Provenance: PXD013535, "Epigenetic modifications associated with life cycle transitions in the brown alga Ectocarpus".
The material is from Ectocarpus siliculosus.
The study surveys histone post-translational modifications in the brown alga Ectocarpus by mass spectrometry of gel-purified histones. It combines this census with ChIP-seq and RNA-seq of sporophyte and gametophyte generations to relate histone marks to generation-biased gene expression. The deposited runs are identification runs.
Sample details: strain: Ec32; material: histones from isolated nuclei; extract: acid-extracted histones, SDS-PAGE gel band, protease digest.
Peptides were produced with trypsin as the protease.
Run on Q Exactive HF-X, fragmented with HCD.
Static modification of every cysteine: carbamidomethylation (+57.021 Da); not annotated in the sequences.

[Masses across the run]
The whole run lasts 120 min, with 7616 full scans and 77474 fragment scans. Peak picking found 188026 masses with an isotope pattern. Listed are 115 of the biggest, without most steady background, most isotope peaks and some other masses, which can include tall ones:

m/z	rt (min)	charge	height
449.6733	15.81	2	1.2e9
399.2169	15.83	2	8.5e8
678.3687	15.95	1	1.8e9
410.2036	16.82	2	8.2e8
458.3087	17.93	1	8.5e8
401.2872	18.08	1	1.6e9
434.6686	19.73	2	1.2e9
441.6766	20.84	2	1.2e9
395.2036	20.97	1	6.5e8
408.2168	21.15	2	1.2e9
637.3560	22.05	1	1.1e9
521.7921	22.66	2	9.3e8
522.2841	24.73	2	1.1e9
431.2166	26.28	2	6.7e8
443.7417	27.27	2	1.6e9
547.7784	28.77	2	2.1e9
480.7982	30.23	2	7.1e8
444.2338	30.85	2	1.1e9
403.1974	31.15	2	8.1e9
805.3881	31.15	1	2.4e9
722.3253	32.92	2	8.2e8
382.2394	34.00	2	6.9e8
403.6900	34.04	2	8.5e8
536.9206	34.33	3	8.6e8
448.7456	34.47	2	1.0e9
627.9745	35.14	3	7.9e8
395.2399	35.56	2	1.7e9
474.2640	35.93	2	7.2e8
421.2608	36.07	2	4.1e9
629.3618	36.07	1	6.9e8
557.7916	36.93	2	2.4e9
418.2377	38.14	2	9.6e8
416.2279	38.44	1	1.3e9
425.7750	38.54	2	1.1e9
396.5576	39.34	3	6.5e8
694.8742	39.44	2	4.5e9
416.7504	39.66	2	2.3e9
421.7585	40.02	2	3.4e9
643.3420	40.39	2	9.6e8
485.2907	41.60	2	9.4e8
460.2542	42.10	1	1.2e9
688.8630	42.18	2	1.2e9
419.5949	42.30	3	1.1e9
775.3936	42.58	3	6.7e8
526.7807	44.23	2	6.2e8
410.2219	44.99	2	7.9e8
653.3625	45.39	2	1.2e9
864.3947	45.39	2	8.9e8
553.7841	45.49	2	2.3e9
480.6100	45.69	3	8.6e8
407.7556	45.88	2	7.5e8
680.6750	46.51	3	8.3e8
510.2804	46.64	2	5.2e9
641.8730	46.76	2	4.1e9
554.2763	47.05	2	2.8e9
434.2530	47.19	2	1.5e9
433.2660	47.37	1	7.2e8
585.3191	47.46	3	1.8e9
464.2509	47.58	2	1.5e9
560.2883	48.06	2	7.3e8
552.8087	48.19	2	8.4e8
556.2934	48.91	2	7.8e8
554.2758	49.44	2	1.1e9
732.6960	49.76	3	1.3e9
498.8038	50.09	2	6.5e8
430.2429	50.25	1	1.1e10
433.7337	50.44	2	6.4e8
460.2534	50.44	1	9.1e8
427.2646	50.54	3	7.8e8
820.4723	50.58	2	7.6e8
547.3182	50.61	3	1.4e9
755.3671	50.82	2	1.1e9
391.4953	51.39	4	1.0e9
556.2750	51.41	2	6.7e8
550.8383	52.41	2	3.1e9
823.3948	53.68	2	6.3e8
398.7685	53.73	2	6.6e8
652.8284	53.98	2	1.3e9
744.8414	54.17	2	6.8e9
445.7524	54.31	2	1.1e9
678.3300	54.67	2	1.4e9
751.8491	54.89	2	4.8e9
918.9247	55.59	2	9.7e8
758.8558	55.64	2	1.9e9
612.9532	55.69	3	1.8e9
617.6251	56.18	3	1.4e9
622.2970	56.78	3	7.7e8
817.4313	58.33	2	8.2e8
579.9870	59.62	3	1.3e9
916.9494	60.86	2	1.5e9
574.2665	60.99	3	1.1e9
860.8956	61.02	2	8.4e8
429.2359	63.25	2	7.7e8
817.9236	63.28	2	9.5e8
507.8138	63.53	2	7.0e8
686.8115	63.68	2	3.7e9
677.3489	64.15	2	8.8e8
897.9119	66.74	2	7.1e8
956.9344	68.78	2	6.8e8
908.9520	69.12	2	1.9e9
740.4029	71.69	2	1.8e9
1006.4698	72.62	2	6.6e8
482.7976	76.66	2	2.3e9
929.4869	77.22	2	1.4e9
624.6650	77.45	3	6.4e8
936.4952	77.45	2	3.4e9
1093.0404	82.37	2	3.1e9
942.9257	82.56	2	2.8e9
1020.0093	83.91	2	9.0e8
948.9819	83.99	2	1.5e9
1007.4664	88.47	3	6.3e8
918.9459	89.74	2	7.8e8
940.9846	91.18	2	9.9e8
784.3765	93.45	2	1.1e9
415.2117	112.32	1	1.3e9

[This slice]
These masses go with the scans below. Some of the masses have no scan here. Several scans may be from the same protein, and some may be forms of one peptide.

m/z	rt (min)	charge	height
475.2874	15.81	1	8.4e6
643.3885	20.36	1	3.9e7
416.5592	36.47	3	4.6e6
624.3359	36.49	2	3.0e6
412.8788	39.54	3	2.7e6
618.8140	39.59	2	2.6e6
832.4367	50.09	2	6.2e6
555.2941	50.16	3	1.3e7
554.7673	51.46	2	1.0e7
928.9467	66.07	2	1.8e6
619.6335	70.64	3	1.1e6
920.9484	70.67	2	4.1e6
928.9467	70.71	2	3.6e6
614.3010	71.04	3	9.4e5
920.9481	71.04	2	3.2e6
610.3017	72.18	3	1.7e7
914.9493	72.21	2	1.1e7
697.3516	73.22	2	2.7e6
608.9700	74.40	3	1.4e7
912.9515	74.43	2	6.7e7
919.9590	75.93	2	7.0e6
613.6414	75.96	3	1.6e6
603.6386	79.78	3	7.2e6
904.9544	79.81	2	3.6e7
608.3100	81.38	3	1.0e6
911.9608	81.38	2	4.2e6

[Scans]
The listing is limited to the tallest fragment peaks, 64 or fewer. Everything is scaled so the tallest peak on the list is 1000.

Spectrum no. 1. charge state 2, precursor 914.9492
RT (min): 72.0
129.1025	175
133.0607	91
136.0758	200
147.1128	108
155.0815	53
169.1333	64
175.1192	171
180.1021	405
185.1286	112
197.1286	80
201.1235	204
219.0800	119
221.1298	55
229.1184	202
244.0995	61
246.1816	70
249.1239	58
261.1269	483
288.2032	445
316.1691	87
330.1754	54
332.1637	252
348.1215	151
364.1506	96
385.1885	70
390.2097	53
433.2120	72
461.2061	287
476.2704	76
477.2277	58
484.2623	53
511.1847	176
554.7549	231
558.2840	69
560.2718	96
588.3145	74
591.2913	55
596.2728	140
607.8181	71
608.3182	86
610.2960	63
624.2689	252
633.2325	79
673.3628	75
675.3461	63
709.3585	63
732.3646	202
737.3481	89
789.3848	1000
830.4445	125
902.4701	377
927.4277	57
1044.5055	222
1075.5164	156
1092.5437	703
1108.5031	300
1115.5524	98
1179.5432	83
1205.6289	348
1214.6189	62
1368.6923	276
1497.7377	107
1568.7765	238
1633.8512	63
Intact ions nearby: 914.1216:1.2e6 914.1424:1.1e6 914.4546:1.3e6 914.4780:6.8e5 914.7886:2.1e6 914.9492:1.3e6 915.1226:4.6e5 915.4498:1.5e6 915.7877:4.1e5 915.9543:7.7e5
Marked peaks:
175.1192 → y1
288.2032 → y2
588.3145 → y5
675.3461 → y6
732.3646 → y7
789.3848 → y8
902.4701 → y9
1092.5437 → y10
1205.6289 → y11
1368.6923 → y12
1497.7377 → y13
1568.7765 → y14
261.1269 → b2
332.1637 → b3
461.2061 → b4
624.2689 → b5
737.3481 → b6
927.4277 → b7
1075.5164 → y10-NH3
197.1286 → b2-CH4SO
560.2718 → b5-CH4SO
433.2120 → a4
596.2728 → a5
709.3585 → a6
201.1235 → int(DL-CO)
219.0800 → int(M(ox)A)
229.1184 → int(DL)
348.1215 → int(M(ox)AE)
364.1506 → int(AEY)
511.1847 → int(M(ox)AEY)
136.0758 → imm. Y
Candidates: {"IM(ox)AEYIW(kyn)IGGSGQDLR": "90%"}

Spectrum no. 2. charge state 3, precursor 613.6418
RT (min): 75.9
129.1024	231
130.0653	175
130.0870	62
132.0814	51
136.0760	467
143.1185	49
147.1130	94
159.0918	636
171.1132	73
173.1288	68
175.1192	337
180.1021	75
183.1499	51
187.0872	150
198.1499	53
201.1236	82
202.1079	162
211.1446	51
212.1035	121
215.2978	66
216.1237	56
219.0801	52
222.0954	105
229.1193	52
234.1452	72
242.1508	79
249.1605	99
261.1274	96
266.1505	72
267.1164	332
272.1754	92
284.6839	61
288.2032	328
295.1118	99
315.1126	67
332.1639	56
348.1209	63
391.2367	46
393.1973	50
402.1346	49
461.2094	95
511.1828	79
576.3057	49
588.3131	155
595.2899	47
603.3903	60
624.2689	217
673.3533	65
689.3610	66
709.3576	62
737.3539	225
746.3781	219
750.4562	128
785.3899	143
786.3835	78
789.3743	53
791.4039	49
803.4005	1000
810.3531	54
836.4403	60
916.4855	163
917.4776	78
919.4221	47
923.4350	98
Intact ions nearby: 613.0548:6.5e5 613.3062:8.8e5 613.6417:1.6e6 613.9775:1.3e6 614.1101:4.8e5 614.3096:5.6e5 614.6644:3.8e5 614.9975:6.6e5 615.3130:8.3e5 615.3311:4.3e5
Marked peaks: no ion series assigned
Candidates: no peptide assigned

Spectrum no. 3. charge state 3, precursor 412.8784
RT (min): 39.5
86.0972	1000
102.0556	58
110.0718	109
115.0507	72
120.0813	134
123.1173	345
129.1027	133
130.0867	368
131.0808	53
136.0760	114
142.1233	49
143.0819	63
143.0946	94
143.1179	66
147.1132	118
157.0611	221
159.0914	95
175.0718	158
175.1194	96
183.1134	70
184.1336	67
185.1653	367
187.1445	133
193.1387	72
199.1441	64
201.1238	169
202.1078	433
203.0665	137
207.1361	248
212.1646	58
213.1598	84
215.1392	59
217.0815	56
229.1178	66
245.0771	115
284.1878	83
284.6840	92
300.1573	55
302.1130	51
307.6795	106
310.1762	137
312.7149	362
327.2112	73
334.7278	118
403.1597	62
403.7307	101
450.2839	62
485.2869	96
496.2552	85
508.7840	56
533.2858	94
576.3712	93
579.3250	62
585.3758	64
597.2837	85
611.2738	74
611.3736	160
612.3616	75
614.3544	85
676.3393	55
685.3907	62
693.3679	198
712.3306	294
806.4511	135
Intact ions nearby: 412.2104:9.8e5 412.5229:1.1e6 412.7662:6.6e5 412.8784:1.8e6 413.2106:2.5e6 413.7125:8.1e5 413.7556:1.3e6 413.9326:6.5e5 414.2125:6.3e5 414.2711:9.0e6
Marked peaks:
147.1132 → y1
450.2839 → y3
579.3250 → y4
693.3679 → y5
806.4511 → y6
403.7307 → y6++
203.0665 → b2
129.1027 → y1-H2O
130.0867 → y1-NH3
676.3393 → y5-NH3
508.7840 → y8-H2O++
175.0718 → a2
86.0972 → imm. L/I
102.0556 → imm. E
120.0813 → imm. F
Candidates: {"SDEVLNEFRK": "99%"}

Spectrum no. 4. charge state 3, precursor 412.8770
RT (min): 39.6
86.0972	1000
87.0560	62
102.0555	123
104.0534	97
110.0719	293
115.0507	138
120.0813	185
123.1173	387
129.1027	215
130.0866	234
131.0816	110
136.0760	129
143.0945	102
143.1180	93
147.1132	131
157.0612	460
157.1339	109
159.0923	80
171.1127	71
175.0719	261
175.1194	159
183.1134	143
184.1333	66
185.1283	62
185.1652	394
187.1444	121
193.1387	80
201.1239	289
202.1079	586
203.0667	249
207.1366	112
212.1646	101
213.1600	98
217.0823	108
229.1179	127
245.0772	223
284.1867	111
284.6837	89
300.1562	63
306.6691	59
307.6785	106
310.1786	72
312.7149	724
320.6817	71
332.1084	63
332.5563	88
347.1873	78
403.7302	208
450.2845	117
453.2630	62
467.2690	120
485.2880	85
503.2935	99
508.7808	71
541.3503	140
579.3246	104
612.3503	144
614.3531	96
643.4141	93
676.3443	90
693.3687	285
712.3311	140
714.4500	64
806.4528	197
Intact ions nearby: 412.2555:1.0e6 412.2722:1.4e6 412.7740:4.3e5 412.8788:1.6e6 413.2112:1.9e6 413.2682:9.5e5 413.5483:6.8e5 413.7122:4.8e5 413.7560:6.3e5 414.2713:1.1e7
The same precursor as scan 3 and at about the same time. Recurring here: that scan's b2, y1, y3, y4, y5, y6 and y6++.
Marked peaks:
147.1132 → y1
450.2845 → y3
579.3246 → y4
693.3687 → y5
347.1873 → y5++
806.4528 → y6
403.7302 → y6++
453.2630 → y7++
203.0667 → b2
332.1084 → b3
129.1027 → y1-H2O
130.0866 → y1-NH3
676.3443 → y5-NH3
508.7808 → y8-H2O++
175.0719 → a2
86.0972 → imm. L/I
87.0560 → imm. N
102.0555 → imm. E
120.0813 → imm. F
Candidates: {"SDEVLNEFRK": "99%"}

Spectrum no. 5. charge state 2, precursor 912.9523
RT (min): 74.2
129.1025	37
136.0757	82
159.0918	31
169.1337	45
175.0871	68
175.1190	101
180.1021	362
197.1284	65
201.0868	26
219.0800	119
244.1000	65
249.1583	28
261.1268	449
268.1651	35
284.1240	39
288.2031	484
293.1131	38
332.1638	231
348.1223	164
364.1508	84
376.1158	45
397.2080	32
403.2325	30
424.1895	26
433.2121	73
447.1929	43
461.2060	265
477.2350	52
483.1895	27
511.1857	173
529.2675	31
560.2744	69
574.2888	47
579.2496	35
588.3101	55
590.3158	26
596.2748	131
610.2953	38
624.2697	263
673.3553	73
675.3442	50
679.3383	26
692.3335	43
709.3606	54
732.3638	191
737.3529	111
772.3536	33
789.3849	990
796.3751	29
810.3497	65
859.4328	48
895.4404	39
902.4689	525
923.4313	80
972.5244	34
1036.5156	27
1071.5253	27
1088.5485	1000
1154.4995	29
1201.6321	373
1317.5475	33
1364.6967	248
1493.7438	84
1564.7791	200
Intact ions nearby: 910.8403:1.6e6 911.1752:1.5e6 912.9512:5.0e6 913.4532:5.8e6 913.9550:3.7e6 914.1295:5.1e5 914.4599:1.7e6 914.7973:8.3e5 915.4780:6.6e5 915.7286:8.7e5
Relative to scan 1, the neutral mass is about 3.99 Da lighter. The peaks in common include scan 1's b6, y1, y2, y5, y6, y7, y8 and y9. Moved by the same mass: scan 1's b7 to 923.4313, y10 to 1088.5485, y11 to 1201.6321, y12 to 1364.6967, y13 to 1493.7438.
Marked peaks:
175.1190 → y1
288.2031 → y2
403.2325 → y3
588.3101 → y5
675.3442 → y6
732.3638 → y7
789.3849 → y8
902.4689 → y9
1088.5485 → y10
1201.6321 → y11
1364.6967 → y12
1493.7438 → y13
1564.7791 → y14
261.1268 → b2
332.1638 → b3
461.2060 → b4
624.2697 → b5
737.3529 → b6
923.4313 → b7
1036.5156 → b8
772.3536 → y8-NH3
1071.5253 → y10-NH3
197.1284 → b2-CH4SO
268.1651 → b3-CH4SO
397.2080 → b4-CH4SO
560.2744 → b5-CH4SO
673.3553 → b6-CH4SO
859.4328 → b7-CH4SO
972.5244 → b8-CH4SO
433.2121 → a4
596.2748 → a5
709.3606 → a6
895.4404 → a7
201.0868 → int(AE)
219.0800 → int(M(ox)A)
293.1131 → int(EY)
348.1223 → int(M(ox)AE)
364.1508 → int(AEY)
477.2350 → int(AEYI)
511.1857 → int(M(ox)AEY)
136.0757 → imm. Y
159.0918 → imm. W
Candidates: {"IM(ox)AEYIWIGGSGQDLR": "99%"}

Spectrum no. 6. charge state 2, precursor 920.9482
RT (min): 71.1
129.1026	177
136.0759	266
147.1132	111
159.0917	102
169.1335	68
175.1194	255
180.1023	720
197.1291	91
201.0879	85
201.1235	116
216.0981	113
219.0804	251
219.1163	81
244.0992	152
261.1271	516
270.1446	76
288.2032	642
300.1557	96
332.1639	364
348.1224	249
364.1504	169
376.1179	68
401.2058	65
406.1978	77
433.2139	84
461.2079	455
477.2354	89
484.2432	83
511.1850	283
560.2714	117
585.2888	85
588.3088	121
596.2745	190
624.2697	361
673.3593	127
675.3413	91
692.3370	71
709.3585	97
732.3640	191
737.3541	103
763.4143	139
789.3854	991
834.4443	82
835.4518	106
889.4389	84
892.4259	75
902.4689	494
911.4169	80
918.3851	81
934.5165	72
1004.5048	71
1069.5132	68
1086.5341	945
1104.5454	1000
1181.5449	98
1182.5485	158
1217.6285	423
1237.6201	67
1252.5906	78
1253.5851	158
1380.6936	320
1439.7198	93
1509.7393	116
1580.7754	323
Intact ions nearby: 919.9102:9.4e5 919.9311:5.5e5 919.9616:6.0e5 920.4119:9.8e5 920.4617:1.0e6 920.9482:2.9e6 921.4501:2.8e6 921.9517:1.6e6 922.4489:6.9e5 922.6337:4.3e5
Against scan 5, the neutral mass is about 15.99 Da heavier. The peaks in common include scan 5's b6, y1, y2, y5, y6, y7, y8 and y9. Shifted by that mass: scan 5's y10 to 1104.5454, y11 to 1217.6285, y12 to 1380.6936, y13 to 1509.7393, y14 to 1580.7754.
Marked peaks:
175.1194 → y1
288.2032 → y2
588.3088 → y5
675.3413 → y6
732.3640 → y7
789.3854 → y8
902.4689 → y9
1104.5454 → y10
1217.6285 → y11
1380.6936 → y12
1509.7393 → y13
1580.7754 → y14
261.1271 → b2
332.1639 → b3
461.2079 → b4
624.2697 → b5
737.3541 → b6
1253.5851 → b11
1086.5341 → y10-H2O
197.1291 → b2-CH4SO
560.2714 → b5-CH4SO
673.3593 → b6-CH4SO
433.2139 → a4
596.2745 → a5
709.3585 → a6
201.0879 → int(AE)
219.0804 → int(M(ox)A)
348.1224 → int(M(ox)AE)
364.1504 → int(AEY)
406.1978 → int(EYI)
477.2354 → int(AEYI)
511.1850 → int(M(ox)AEY)
136.0759 → imm. Y
159.0917 → imm. W
Candidates: {"IM(ox)AEYIW(ox)IGGSGQDLR": "90%"}

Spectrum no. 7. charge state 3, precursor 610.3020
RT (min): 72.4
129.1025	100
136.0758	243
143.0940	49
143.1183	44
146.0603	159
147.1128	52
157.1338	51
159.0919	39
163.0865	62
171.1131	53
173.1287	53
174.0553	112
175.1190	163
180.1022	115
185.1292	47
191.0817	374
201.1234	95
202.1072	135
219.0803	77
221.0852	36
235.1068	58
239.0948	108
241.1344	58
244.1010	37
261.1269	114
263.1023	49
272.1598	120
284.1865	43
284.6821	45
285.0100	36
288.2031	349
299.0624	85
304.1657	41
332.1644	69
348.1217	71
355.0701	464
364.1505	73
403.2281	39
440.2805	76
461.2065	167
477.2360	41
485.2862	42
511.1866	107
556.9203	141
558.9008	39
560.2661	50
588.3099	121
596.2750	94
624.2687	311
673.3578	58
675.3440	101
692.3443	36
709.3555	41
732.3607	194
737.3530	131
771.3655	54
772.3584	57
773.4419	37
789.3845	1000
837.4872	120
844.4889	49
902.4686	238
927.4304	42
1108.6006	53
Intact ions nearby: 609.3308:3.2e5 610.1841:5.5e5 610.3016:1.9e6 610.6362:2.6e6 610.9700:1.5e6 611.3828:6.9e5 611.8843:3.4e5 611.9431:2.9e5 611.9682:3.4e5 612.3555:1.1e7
Same neutral mass as scan 1, at another charge and at about the same time. Shared peaks include that scan's b7, y1, y2, y5, y6, y7, y8 and y9.
Marked peaks:
175.1190 → y1
288.2031 → y2
403.2281 → y3
588.3099 → y5
675.3440 → y6
732.3607 → y7
789.3845 → y8
902.4686 → y9
261.1269 → b2
332.1644 → b3
461.2065 → b4
624.2687 → b5
737.3530 → b6
927.4304 → b7
772.3584 → y8-NH3
673.3578 → b6-CH4SO
304.1657 → a3
596.2750 → a5
709.3555 → a6
143.1183 → int(IG-CO)
171.1131 → int(IG)
219.0803 → int(M(ox)A)
348.1217 → int(M(ox)AE)
364.1505 → int(AEY)
477.2360 → int(AEYI)
511.1866 → int(M(ox)AEY)
136.0758 → imm. Y
159.0919 → imm. W
Candidates: {"IM(ox)AEYIW(kyn)IGGSGQDLR": "90%"}

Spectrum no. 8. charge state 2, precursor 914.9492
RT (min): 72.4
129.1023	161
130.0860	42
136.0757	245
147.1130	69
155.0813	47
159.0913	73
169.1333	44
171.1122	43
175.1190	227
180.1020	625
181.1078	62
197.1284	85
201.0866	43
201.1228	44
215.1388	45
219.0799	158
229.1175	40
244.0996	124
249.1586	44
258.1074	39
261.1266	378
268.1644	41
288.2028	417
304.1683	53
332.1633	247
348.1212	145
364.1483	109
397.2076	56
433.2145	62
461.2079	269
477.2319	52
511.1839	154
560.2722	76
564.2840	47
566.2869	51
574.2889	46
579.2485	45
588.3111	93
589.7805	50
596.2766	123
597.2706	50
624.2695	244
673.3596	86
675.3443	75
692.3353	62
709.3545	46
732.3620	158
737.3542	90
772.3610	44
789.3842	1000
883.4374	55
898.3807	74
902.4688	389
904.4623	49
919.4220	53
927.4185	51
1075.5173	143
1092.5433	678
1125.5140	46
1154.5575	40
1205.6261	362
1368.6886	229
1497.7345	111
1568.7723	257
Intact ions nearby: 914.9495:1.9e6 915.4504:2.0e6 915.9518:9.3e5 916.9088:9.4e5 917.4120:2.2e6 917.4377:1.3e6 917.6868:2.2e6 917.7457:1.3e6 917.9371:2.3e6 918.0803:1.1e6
Same precursor as scan 1 and at about the same time. Recurring here: that scan's y7, y8, y9, y10, y11, y12, y13 and y14.
Marked peaks:
175.1190 → y1
288.2028 → y2
588.3111 → y5
675.3443 → y6
732.3620 → y7
789.3842 → y8
902.4688 → y9
1092.5433 → y10
1205.6261 → y11
1368.6886 → y12
1497.7345 → y13
1568.7723 → y14
261.1266 → b2
332.1633 → b3
461.2079 → b4
624.2695 → b5
737.3542 → b6
1154.5575 → b10
772.3610 → y8-NH3
1075.5173 → y10-NH3
197.1284 → b2-CH4SO
268.1644 → b3-CH4SO
397.2076 → b4-CH4SO
560.2722 → b5-CH4SO
673.3596 → b6-CH4SO
304.1683 → a3
433.2145 → a4
596.2766 → a5
709.3545 → a6
171.1122 → int(IG)
201.0866 → int(AE)
201.1228 → int(DL-CO)
219.0799 → int(M(ox)A)
229.1175 → int(DL)
348.1212 → int(M(ox)AE)
364.1483 → int(AEY)
477.2319 → int(AEYI)
511.1839 → int(M(ox)AEY)
136.0757 → imm. Y
159.0913 → imm. W
Candidates: {"IM(ox)AEYIW(kyn)IGGSGQDLR": "90%"}

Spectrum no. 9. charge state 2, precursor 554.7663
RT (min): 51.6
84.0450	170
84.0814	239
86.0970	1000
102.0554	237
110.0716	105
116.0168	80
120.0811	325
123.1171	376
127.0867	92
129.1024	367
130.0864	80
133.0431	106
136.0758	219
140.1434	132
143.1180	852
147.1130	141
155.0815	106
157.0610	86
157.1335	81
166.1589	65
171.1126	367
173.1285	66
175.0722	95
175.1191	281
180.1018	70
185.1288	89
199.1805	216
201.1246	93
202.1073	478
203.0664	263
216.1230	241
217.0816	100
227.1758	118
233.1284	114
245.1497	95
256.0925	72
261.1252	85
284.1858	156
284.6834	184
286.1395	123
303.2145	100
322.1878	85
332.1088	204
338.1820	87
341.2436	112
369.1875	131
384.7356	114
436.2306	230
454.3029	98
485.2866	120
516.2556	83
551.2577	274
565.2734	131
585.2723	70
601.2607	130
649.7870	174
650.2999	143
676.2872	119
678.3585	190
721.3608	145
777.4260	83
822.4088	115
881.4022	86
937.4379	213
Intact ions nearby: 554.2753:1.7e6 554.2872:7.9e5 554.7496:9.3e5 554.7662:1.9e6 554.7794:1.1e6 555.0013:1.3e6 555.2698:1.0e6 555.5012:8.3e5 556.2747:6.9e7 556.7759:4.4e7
Against scan 4, this peptide measures about 128.09 Da lighter. Recurring here: that scan's b2 and b3. Shifted by that mass: that scan's y3 to 322.1878 (y2 here), y5 to 565.2734 (y4 here), y6 to 678.3585 (y5 here).
Marked peaks:
175.1191 → y1
322.1878 → y2
565.2734 → y4
678.3585 → y5
777.4260 → y6
203.0664 → b2
332.1088 → b3
175.0722 → a2
84.0450 → imm. E-H2O
86.0970 → imm. L/I
102.0554 → imm. E
120.0811 → imm. F
Candidates: {"SDEVLNEFR": "85%"}

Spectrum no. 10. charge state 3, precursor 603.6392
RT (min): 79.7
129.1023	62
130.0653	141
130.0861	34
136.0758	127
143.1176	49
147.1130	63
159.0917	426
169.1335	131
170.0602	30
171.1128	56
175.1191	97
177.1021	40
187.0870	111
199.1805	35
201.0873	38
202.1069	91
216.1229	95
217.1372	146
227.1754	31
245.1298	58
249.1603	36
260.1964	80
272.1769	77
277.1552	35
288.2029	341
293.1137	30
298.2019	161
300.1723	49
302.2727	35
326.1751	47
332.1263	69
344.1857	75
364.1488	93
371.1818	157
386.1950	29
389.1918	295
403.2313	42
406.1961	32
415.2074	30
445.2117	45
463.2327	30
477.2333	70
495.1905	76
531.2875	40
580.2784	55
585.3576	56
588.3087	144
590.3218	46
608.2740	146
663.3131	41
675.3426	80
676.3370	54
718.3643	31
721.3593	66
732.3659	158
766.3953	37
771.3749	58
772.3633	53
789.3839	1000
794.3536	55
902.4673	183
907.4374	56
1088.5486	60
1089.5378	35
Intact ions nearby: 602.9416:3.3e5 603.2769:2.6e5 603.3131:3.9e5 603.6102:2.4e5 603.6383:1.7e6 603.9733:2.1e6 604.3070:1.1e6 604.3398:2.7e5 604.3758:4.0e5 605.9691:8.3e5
Relative to scan 5, this peptide measures about 15.99 Da lighter. Shared peaks include scan 5's y2, y3, y5, y6, y7, y8, y9 and y10. Shifted by that mass: that scan's b2 to 245.1298, b4 to 445.2117, b5 to 608.2740, b6 to 721.3593, b7 to 907.4374.
Marked peaks:
175.1191 → y1
288.2029 → y2
403.2313 → y3
531.2875 → y4
588.3087 → y5
675.3426 → y6
732.3659 → y7
789.3839 → y8
902.4673 → y9
1088.5486 → y10
245.1298 → b2
445.2117 → b4
608.2740 → b5
721.3593 → b6
907.4374 → b7
771.3749 → y8-H2O
772.3633 → y8-NH3
386.1950 → y8-H2O++
217.1372 → a2
580.2784 → a5
143.1176 → int(IG-CO)
171.1128 → int(IG)
201.0873 → int(AE)
249.1603 → int(YI-CO)
272.1769 → int(IW-CO)
277.1552 → int(YI)
293.1137 → int(EY)
300.1723 → int(IW)
332.1263 → int(MAE)
364.1488 → int(AEY)
406.1961 → int(EYI)
463.2327 → int(YIW)
477.2333 → int(AEYI)
495.1905 → int(MAEY)
136.0758 → imm. Y
159.0917 → imm. W
Candidates: {"IMAEYIWIGGSGQDLR": "99%"}

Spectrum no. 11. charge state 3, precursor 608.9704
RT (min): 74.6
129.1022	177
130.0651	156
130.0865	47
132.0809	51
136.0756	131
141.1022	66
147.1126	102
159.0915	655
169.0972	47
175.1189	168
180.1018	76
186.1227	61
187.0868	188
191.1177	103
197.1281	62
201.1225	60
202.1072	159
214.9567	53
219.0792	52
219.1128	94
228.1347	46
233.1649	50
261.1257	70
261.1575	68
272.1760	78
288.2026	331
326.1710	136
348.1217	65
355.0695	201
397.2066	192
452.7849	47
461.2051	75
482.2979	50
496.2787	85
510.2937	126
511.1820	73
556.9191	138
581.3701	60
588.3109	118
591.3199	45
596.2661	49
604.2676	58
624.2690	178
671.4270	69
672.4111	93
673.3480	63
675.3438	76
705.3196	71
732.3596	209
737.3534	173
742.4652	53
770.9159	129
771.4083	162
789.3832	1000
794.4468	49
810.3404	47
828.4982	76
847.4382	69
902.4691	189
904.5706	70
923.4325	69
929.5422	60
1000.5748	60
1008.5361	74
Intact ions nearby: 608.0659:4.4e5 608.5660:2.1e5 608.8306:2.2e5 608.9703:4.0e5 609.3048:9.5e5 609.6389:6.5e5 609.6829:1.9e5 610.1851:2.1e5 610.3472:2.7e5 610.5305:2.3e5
The same neutral mass as scan 5, at another charge and at about the same time. Recurring here: scan 5's b7, y1, y2, y5, y6, y7, y8 and y9.
Marked peaks:
175.1189 → y1
288.2026 → y2
588.3109 → y5
675.3438 → y6
732.3596 → y7
789.3832 → y8
902.4691 → y9
261.1257 → b2
461.2051 → b4
624.2690 → b5
737.3534 → b6
923.4325 → b7
197.1281 → b2-CH4SO
397.2066 → b4-CH4SO
219.0792 → int(M(ox)A)
228.1347 → int(IGG)
348.1217 → int(M(ox)AE)
511.1820 → int(M(ox)AEY)
136.0756 → imm. Y
159.0915 → imm. W
Candidates: {"IM(ox)AEYIWIGGSGQDLR": "99%"}

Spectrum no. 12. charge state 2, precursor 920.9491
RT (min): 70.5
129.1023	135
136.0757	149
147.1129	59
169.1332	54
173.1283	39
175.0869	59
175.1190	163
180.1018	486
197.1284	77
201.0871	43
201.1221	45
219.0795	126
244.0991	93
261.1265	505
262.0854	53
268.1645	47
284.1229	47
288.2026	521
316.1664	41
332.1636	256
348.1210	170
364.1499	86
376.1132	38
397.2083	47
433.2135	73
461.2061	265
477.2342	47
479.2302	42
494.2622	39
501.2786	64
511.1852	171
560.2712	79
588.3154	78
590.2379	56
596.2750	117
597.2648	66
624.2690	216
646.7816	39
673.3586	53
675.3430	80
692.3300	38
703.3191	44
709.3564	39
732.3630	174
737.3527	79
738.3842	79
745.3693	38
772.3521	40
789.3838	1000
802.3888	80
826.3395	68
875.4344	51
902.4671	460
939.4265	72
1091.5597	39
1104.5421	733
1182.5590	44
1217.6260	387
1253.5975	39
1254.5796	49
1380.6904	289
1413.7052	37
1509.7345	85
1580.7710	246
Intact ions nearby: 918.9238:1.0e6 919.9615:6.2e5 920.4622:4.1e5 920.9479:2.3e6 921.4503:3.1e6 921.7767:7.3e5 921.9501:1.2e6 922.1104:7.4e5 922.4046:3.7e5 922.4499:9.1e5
Same precursor as scan 6. Shared peaks include scan 6's y7, y8, y9, y10, y11, y12, y13 and y14.
Marked peaks:
175.1190 → y1
288.2026 → y2
588.3154 → y5
675.3430 → y6
732.3630 → y7
789.3838 → y8
902.4671 → y9
1104.5421 → y10
1217.6260 → y11
1380.6904 → y12
1509.7345 → y13
1580.7710 → y14
261.1265 → b2
332.1636 → b3
461.2061 → b4
624.2690 → b5
737.3527 → b6
939.4265 → b7
1253.5975 → b11
772.3521 → y8-NH3
197.1284 → b2-CH4SO
268.1645 → b3-CH4SO
397.2083 → b4-CH4SO
560.2712 → b5-CH4SO
673.3586 → b6-CH4SO
875.4344 → b7-CH4SO
433.2135 → a4
596.2750 → a5
709.3564 → a6
201.0871 → int(AE)
219.0795 → int(M(ox)A)
316.1664 → int(IW(ox))
348.1210 → int(M(ox)AE)
364.1499 → int(AEY)
477.2342 → int(AEYI)
479.2302 → int(YIW(ox))
511.1852 → int(M(ox)AEY)
136.0757 → imm. Y
Candidates: {"IM(ox)AEYIW(ox)IGGSGQDLR": "90%"}

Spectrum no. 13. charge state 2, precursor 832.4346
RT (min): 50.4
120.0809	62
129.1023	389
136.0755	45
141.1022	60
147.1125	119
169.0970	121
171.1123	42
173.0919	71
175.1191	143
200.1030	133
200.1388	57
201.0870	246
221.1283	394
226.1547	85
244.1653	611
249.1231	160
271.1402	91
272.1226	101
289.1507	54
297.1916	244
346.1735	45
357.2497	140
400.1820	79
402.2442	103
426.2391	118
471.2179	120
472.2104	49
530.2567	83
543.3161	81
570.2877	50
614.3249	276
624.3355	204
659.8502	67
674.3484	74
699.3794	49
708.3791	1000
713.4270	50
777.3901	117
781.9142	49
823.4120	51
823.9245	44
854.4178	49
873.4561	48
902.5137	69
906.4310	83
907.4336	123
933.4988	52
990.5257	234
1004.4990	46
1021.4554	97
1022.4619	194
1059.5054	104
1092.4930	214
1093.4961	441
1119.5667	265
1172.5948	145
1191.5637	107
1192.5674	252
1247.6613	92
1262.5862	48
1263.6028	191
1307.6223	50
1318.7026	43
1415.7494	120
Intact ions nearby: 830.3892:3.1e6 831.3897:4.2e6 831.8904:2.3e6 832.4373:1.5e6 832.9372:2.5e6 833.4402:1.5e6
Marked peaks:
147.1125 → y1
244.1653 → y2
357.2497 → y3
543.3161 → y5
933.4988 → y9
990.5257 → y10
1119.5667 → y11
1247.6613 → y12
624.3355 → y12++
1318.7026 → y13
659.8502 → y13++
1415.7494 → y14
708.3791 → y14++
781.9142 → y15++
249.1231 → b2
346.1735 → b3
674.3484 → b6
1307.6223 → b13
129.1023 → y1-H2O
226.1547 → y2-H2O
699.3794 → y14-H2O++
221.1283 → a2
823.9245 → precursor-NH3++
141.1022 → int(PA-CO)
169.0970 → int(PA)
171.1123 → int(AV)
200.1388 → int(AK)
297.1916 → int(PAK)
120.0809 → imm. F
136.0755 → imm. Y
Candidates: {"TFPAKEGGYAVADLPK": "99%"}

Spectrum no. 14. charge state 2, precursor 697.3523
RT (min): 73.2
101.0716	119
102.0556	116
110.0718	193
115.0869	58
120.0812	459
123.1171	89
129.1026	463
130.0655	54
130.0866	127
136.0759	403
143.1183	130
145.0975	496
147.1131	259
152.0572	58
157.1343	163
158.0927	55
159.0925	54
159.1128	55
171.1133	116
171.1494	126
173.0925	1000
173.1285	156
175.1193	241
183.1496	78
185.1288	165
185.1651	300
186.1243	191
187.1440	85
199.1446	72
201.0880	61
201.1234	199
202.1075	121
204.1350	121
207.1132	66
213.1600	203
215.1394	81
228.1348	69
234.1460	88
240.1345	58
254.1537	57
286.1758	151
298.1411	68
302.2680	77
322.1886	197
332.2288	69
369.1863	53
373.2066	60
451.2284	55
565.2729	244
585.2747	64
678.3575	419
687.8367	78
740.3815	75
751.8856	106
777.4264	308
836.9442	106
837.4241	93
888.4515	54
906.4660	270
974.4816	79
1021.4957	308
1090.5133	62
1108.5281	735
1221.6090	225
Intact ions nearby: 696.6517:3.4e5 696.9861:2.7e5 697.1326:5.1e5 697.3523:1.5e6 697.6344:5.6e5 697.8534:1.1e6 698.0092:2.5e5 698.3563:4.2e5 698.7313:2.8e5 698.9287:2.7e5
Against scan 9, this peptide measures about 285.17 Da heavier. Shared peaks include scan 9's y1, y2, y4, y5 and y6.
Marked peaks:
175.1193 → y1
322.1886 → y2
451.2284 → y3
565.2729 → y4
678.3575 → y5
777.4264 → y6
906.4660 → y7
1021.4957 → y8
1108.5281 → y9
1221.6090 → y10
173.0925 → b2
286.1758 → b3
373.2066 → b4
158.0927 → y1-NH3
888.4515 → y7-H2O
1090.5133 → y9-H2O
145.0975 → a2
157.1343 → int(AL-CO)
173.1285 → int(LS-CO)
185.1288 → int(AL)
185.1651 → int(VL-CO)
201.1234 → int(LS)
213.1600 → int(VL)
228.1348 → int(LN)
102.0556 → imm. E
120.0812 → imm. F
Candidates: {"TALSDEVLNEFR": "99%"}

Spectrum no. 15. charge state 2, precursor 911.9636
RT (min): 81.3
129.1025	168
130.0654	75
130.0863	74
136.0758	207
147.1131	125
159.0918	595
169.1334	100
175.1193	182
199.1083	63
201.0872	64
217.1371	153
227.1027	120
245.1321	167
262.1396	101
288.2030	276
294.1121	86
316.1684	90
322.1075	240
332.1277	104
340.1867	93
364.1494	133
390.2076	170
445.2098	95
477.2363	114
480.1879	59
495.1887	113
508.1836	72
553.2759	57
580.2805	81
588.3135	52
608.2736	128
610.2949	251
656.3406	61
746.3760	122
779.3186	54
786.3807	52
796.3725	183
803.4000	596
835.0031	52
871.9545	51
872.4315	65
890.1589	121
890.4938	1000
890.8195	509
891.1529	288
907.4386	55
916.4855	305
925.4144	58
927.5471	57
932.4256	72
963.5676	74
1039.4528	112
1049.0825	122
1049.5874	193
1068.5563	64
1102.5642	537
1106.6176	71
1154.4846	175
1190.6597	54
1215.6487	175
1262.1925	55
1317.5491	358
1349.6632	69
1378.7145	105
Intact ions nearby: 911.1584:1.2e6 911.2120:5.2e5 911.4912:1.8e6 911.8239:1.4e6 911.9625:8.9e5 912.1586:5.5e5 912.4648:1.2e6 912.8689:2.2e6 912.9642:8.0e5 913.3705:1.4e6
Marked peaks: no ion series assigned
Candidates: not identified

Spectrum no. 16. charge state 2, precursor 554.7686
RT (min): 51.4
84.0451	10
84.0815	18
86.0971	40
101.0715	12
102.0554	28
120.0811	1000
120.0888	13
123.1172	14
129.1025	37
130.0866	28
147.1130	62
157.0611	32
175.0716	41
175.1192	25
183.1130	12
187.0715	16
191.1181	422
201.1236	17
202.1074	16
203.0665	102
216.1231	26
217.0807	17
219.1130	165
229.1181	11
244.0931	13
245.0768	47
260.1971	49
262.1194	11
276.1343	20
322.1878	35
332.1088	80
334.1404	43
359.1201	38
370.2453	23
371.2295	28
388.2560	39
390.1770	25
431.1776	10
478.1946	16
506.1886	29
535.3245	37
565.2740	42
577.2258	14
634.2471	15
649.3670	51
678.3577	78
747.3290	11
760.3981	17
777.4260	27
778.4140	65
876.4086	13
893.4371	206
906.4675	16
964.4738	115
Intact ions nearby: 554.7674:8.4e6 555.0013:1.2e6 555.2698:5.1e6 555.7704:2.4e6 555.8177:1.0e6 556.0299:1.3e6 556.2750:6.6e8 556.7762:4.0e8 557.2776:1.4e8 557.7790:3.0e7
Same precursor as scan 9 and at about the same time. The peaks in common include scan 9's b2, b3, y1, y2, y4, y5 and y6.
Marked peaks:
175.1192 → y1
322.1878 → y2
565.2740 → y4
678.3577 → y5
777.4260 → y6
906.4675 → y7
203.0665 → b2
332.1088 → b3
431.1776 → b4
760.3981 → y6-NH3
175.0716 → a2
201.1236 → int(EV-CO)
217.0807 → int(DE-CO)
229.1181 → int(EV)
244.0931 → int(NE)
245.0768 → int(DE)
84.0451 → imm. E-H2O
86.0971 → imm. L/I
102.0554 → imm. E
120.0811 → imm. F
Candidates: {"SDEVLNEFR": "99%"}

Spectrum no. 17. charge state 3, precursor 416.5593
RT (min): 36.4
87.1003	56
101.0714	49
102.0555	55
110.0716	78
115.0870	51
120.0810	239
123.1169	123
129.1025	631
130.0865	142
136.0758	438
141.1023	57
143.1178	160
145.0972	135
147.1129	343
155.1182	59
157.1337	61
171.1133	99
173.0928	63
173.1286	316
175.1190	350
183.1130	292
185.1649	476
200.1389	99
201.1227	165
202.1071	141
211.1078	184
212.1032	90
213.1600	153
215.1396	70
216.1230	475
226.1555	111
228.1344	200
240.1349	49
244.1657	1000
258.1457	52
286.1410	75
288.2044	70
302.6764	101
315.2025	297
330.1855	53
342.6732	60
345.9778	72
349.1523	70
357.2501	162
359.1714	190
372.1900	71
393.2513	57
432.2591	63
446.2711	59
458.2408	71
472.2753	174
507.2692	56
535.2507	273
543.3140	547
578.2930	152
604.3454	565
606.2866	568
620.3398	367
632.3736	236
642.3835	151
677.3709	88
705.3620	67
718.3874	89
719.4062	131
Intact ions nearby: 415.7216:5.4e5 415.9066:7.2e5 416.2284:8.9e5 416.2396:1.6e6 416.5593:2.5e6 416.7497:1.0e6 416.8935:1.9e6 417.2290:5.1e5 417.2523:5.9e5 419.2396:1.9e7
Against scan 13, the neutral mass is about 416.20 Da lighter. Shared peaks include that scan's y1, y2, y3 and y5. Shifted by that mass: scan 13's b6 to 258.1457 (b2 here).
Marked peaks:
147.1129 → y1
244.1657 → y2
357.2501 → y3
472.2753 → y4
543.3140 → y5
642.3835 → y6
258.1457 → b2
372.1900 → b4
535.2507 → b5
606.2866 → b6
705.3620 → b7
129.1025 → y1-H2O
130.0865 → y1-NH3
226.1555 → y2-H2O
240.1349 → b2-H2O
578.2930 → a6
286.1410 → int(VAD)
349.1523 → int(GGYA)
102.0555 → imm. E
136.0758 → imm. Y
Candidates: {"KEGGYAVADLPK": "99%"}

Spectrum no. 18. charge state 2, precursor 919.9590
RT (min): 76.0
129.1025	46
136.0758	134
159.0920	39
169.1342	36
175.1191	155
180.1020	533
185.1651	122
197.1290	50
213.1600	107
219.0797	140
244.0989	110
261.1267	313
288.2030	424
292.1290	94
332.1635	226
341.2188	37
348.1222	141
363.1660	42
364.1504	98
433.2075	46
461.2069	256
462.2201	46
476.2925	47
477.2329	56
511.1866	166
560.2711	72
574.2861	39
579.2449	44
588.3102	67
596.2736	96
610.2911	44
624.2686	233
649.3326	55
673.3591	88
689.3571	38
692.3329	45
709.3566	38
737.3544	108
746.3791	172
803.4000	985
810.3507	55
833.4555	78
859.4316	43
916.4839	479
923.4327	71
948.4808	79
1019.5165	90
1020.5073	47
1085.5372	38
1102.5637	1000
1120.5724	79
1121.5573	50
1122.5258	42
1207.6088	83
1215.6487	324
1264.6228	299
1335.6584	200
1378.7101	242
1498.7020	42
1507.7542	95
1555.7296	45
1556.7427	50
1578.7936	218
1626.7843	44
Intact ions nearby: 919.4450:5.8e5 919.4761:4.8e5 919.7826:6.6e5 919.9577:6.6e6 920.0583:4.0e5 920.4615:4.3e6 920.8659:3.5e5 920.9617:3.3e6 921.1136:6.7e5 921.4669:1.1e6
Marked peaks: no ion series assigned
Candidates: no reliable match

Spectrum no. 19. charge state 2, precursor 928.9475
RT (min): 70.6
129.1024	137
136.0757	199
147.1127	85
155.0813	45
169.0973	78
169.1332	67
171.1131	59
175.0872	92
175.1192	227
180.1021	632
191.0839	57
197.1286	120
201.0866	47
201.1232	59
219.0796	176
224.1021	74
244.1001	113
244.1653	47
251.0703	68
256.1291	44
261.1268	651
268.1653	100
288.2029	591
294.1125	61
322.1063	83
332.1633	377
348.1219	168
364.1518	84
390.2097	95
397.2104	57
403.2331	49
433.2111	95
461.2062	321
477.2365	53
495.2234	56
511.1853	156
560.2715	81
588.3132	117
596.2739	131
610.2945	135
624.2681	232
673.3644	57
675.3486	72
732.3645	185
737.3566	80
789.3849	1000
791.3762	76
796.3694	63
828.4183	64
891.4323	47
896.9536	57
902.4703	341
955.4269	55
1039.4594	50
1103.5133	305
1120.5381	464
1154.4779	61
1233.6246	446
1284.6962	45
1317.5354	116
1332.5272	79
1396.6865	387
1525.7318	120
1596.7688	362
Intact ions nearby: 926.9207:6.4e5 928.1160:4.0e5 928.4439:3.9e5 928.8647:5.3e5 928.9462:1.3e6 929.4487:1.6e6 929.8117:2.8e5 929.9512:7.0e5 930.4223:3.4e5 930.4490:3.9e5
Compared with scan 12, the neutral mass is about 16.00 Da heavier. Recurring here: scan 12's b6, y1, y2, y5, y6, y7, y8 and y9. Moved by the same mass: that scan's b7 to 955.4269, y10 to 1120.5381, y11 to 1233.6246, y12 to 1396.6865, y13 to 1525.7318.
Marked peaks:
175.1192 → y1
288.2029 → y2
403.2331 → y3
588.3132 → y5
675.3486 → y6
732.3645 → y7
789.3849 → y8
902.4703 → y9
1120.5381 → y10
1233.6246 → y11
1396.6865 → y12
1525.7318 → y13
1596.7688 → y14
261.1268 → b2
332.1633 → b3
461.2062 → b4
624.2681 → b5
737.3566 → b6
955.4269 → b7
1103.5133 → y10-NH3
197.1286 → b2-CH4SO
268.1653 → b3-CH4SO
397.2104 → b4-CH4SO
560.2715 → b5-CH4SO
891.4323 → b7-CH4SO
433.2111 → a4
596.2739 → a5
896.9536 → precursor-CH4SO++
171.1131 → int(IG)
191.0839 → int(M(ox)A-CO)
201.0866 → int(AE)
219.0796 → int(M(ox)A)
348.1219 → int(M(ox)AE)
364.1518 → int(AEY)
477.2365 → int(AEYI)
495.2234 → int(YIW(diox))
511.1853 → int(M(ox)AEY)
136.0757 → imm. Y
Candidates: {"IM(ox)AEYIW(diox)IGGSGQDLR": "90%"}

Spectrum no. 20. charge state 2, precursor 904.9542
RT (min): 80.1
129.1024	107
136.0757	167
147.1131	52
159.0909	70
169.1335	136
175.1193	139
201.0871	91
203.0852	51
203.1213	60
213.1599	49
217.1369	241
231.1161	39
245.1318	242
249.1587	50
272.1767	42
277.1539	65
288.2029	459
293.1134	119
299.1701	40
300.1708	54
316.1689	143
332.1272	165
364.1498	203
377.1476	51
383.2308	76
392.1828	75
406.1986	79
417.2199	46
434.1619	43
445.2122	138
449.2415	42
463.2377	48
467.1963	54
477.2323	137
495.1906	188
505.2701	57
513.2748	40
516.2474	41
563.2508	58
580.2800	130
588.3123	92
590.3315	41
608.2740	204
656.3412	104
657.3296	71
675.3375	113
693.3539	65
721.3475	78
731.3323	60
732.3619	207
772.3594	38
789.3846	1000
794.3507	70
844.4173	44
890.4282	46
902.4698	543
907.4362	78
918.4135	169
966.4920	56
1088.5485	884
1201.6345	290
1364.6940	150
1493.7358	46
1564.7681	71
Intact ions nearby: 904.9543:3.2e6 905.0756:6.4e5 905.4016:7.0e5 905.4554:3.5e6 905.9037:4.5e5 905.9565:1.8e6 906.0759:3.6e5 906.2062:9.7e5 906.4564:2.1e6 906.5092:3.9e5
The same neutral mass as scan 10, at another charge and at about the same time. The peaks in common include scan 10's y1, y2, y5, y6, y7, y8, y9 and y10.
Marked peaks:
175.1193 → y1
288.2029 → y2
588.3123 → y5
675.3375 → y6
732.3619 → y7
789.3846 → y8
902.4698 → y9
1088.5485 → y10
1201.6345 → y11
1364.6940 → y12
1493.7358 → y13
1564.7681 → y14
245.1318 → b2
316.1689 → b3
445.2122 → b4
608.2740 → b5
907.4362 → b7
513.2748 → y4-H2O
657.3296 → y6-H2O
772.3594 → y8-NH3
217.1369 → a2
580.2800 → a5
201.0871 → int(AE)
203.0852 → int(MA)
249.1587 → int(YI-CO)
272.1767 → int(IW-CO)
277.1539 → int(YI)
293.1134 → int(EY)
300.1708 → int(IW)
332.1272 → int(MAE)
364.1498 → int(AEY)
406.1986 → int(EYI)
477.2323 → int(AEYI)
495.1906 → int(MAEY)
136.0757 → imm. Y
159.0909 → imm. W
Candidates: {"IMAEYIWIGGSGQDLR": "99%"}

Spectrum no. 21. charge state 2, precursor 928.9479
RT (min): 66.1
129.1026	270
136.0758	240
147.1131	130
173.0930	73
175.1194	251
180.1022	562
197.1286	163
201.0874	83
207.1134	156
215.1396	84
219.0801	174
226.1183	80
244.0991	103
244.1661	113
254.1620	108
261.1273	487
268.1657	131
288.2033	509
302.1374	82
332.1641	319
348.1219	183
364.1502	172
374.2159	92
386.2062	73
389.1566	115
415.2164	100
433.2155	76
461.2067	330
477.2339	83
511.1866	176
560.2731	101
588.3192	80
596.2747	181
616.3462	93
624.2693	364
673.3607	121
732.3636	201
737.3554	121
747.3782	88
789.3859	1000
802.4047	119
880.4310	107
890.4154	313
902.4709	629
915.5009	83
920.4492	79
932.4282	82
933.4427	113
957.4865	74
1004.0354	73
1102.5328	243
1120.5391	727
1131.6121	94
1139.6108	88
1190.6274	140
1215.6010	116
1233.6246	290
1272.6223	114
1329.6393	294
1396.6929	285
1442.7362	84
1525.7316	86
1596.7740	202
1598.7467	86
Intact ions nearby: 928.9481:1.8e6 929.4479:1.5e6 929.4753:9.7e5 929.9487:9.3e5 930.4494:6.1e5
Same precursor as scan 19, but 4 min earlier. The peaks in common include that scan's y7, y8, y9, y10, y11, y12, y13 and y14.
Marked peaks:
175.1194 → y1
288.2033 → y2
732.3636 → y7
789.3859 → y8
902.4709 → y9
1120.5391 → y10
1233.6246 → y11
1396.6929 → y12
1525.7316 → y13
1596.7740 → y14
261.1273 → b2
332.1641 → b3
461.2067 → b4
624.2693 → b5
737.3554 → b6
386.2062 → y3-NH3
1102.5328 → y10-H2O
197.1286 → b2-CH4SO
268.1657 → b3-CH4SO
560.2731 → b5-CH4SO
673.3607 → b6-CH4SO
433.2155 → a4
596.2747 → a5
173.0930 → int(AE-CO)
201.0874 → int(AE)
219.0801 → int(M(ox)A)
348.1219 → int(M(ox)AE)
364.1502 → int(AEY)
477.2339 → int(AEYI)
511.1866 → int(M(ox)AEY)
136.0758 → imm. Y
Candidates: {"IM(ox)AEYIW(diox)IGGSGQDLR": "90%"}

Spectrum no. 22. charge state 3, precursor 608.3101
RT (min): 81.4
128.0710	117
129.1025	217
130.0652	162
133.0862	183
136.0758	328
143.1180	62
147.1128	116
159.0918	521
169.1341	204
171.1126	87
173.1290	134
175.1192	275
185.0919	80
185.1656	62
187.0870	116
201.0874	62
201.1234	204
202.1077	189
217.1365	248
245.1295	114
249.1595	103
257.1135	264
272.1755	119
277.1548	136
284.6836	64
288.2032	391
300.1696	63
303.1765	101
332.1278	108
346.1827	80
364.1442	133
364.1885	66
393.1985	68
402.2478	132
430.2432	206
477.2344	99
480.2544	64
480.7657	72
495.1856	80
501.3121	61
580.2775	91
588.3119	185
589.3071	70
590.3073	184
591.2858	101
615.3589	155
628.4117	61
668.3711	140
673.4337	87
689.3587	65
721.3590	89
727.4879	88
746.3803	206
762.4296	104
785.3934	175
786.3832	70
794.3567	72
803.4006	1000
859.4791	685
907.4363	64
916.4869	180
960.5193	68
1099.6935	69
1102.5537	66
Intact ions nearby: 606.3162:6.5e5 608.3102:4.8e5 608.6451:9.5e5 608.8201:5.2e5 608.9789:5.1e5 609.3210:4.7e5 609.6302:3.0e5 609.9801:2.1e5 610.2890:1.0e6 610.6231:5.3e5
Marked peaks: no ion series assigned
Candidates: unassigned

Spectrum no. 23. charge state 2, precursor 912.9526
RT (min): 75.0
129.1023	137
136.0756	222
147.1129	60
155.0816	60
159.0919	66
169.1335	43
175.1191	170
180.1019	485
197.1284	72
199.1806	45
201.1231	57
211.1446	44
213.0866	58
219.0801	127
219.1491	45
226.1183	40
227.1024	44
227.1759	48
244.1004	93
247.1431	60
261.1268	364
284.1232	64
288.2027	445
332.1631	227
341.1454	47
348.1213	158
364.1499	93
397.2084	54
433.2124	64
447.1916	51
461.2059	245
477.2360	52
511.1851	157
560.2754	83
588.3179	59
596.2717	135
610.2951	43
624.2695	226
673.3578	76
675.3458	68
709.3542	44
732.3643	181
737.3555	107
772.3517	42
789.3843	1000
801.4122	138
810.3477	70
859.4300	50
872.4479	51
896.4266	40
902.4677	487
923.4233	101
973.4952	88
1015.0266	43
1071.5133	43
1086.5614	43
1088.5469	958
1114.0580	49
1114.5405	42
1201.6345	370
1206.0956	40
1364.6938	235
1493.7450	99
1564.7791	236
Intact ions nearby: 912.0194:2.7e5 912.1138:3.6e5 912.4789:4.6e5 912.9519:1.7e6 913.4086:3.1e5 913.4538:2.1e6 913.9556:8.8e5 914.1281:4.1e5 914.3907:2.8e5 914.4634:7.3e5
The same precursor as scan 5. Recurring here: that scan's y7, y8, y9, y10, y11, y12, y13 and y14.
Marked peaks:
175.1191 → y1
288.2027 → y2
675.3458 → y6
732.3643 → y7
789.3843 → y8
902.4677 → y9
1088.5469 → y10
1201.6345 → y11
1364.6938 → y12
1493.7450 → y13
1564.7791 → y14
261.1268 → b2
332.1631 → b3
461.2059 → b4
624.2695 → b5
737.3555 → b6
772.3517 → y8-NH3
1071.5133 → y10-NH3
197.1284 → b2-CH4SO
397.2084 → b4-CH4SO
560.2754 → b5-CH4SO
673.3578 → b6-CH4SO
859.4300 → b7-CH4SO
1086.5614 → b10-CH4SO
433.2124 → a4
596.2717 → a5
709.3542 → a6
219.0801 → int(M(ox)A)
348.1213 → int(M(ox)AE)
364.1499 → int(AEY)
477.2360 → int(AEYI)
511.1851 → int(M(ox)AEY)
136.0756 → imm. Y
159.0919 → imm. W
Candidates: {"IM(ox)AEYIWIGGSGQDLR": "99%"}

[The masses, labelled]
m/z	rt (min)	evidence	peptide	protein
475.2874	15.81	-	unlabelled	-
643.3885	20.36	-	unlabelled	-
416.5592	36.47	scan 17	KEGGYAVADLPK	Glutamine synthetase (D7FPA6)
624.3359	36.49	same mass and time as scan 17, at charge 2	KEGGYAVADLPK	Glutamine synthetase (D7FPA6)
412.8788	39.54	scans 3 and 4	SDEVLNEFRK	Glutamine synthetase (D7FPA6)
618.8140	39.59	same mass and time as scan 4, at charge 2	SDEVLNEFRK	Glutamine synthetase (D7FPA6)
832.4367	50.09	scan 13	TFPAKEGGYAVADLPK	Glutamine synthetase (D7FPA6)
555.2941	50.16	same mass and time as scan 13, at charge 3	TFPAKEGGYAVADLPK	Glutamine synthetase (D7FPA6)
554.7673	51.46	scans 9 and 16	SDEVLNEFR	Glutamine synthetase (D7FPA6)
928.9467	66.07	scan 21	IM(ox)AEYIW(diox)IGGSGQDLR	Glutamine synthetase (D7FPA6)
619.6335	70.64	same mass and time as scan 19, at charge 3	IM(ox)AEYIW(diox)IGGSGQDLR	Glutamine synthetase (D7FPA6)
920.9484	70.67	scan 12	IM(ox)AEYIW(ox)IGGSGQDLR	Glutamine synthetase (D7FPA6)
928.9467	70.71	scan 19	IM(ox)AEYIW(diox)IGGSGQDLR	Glutamine synthetase (D7FPA6)
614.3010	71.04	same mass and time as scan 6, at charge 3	IM(ox)AEYIW(ox)IGGSGQDLR	Glutamine synthetase (D7FPA6)
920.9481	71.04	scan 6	IM(ox)AEYIW(ox)IGGSGQDLR	Glutamine synthetase (D7FPA6)
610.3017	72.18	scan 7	IM(ox)AEYIW(kyn)IGGSGQDLR	Glutamine synthetase (D7FPA6)
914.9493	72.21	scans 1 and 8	IM(ox)AEYIW(kyn)IGGSGQDLR	Glutamine synthetase (D7FPA6)
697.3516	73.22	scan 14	TALSDEVLNEFR	Glutamine synthetase (D7FPA6)
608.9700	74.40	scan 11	IM(ox)AEYIWIGGSGQDLR	Glutamine synthetase (D7FPA6)
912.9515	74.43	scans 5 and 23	IM(ox)AEYIWIGGSGQDLR	Glutamine synthetase (D7FPA6)
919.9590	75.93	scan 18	unlabelled	-
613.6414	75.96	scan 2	unlabelled	-
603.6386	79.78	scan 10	IMAEYIWIGGSGQDLR	Glutamine synthetase (D7FPA6)
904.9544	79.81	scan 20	IMAEYIWIGGSGQDLR	Glutamine synthetase (D7FPA6)
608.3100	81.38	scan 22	unlabelled	-
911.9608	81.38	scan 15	unlabelled	-

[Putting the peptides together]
- Scans 1, 3, 4, 5, 6, 7, 8, 9, 10, 11, 12, 13, 14, 16, 17, 19, 20, 21 and 23: 6 peptides of Glutamine synthetase (Esi_0188_0004, D7FPA6). These scans cover residues 10-22, 29-44 and 49-64 of its 363 residues.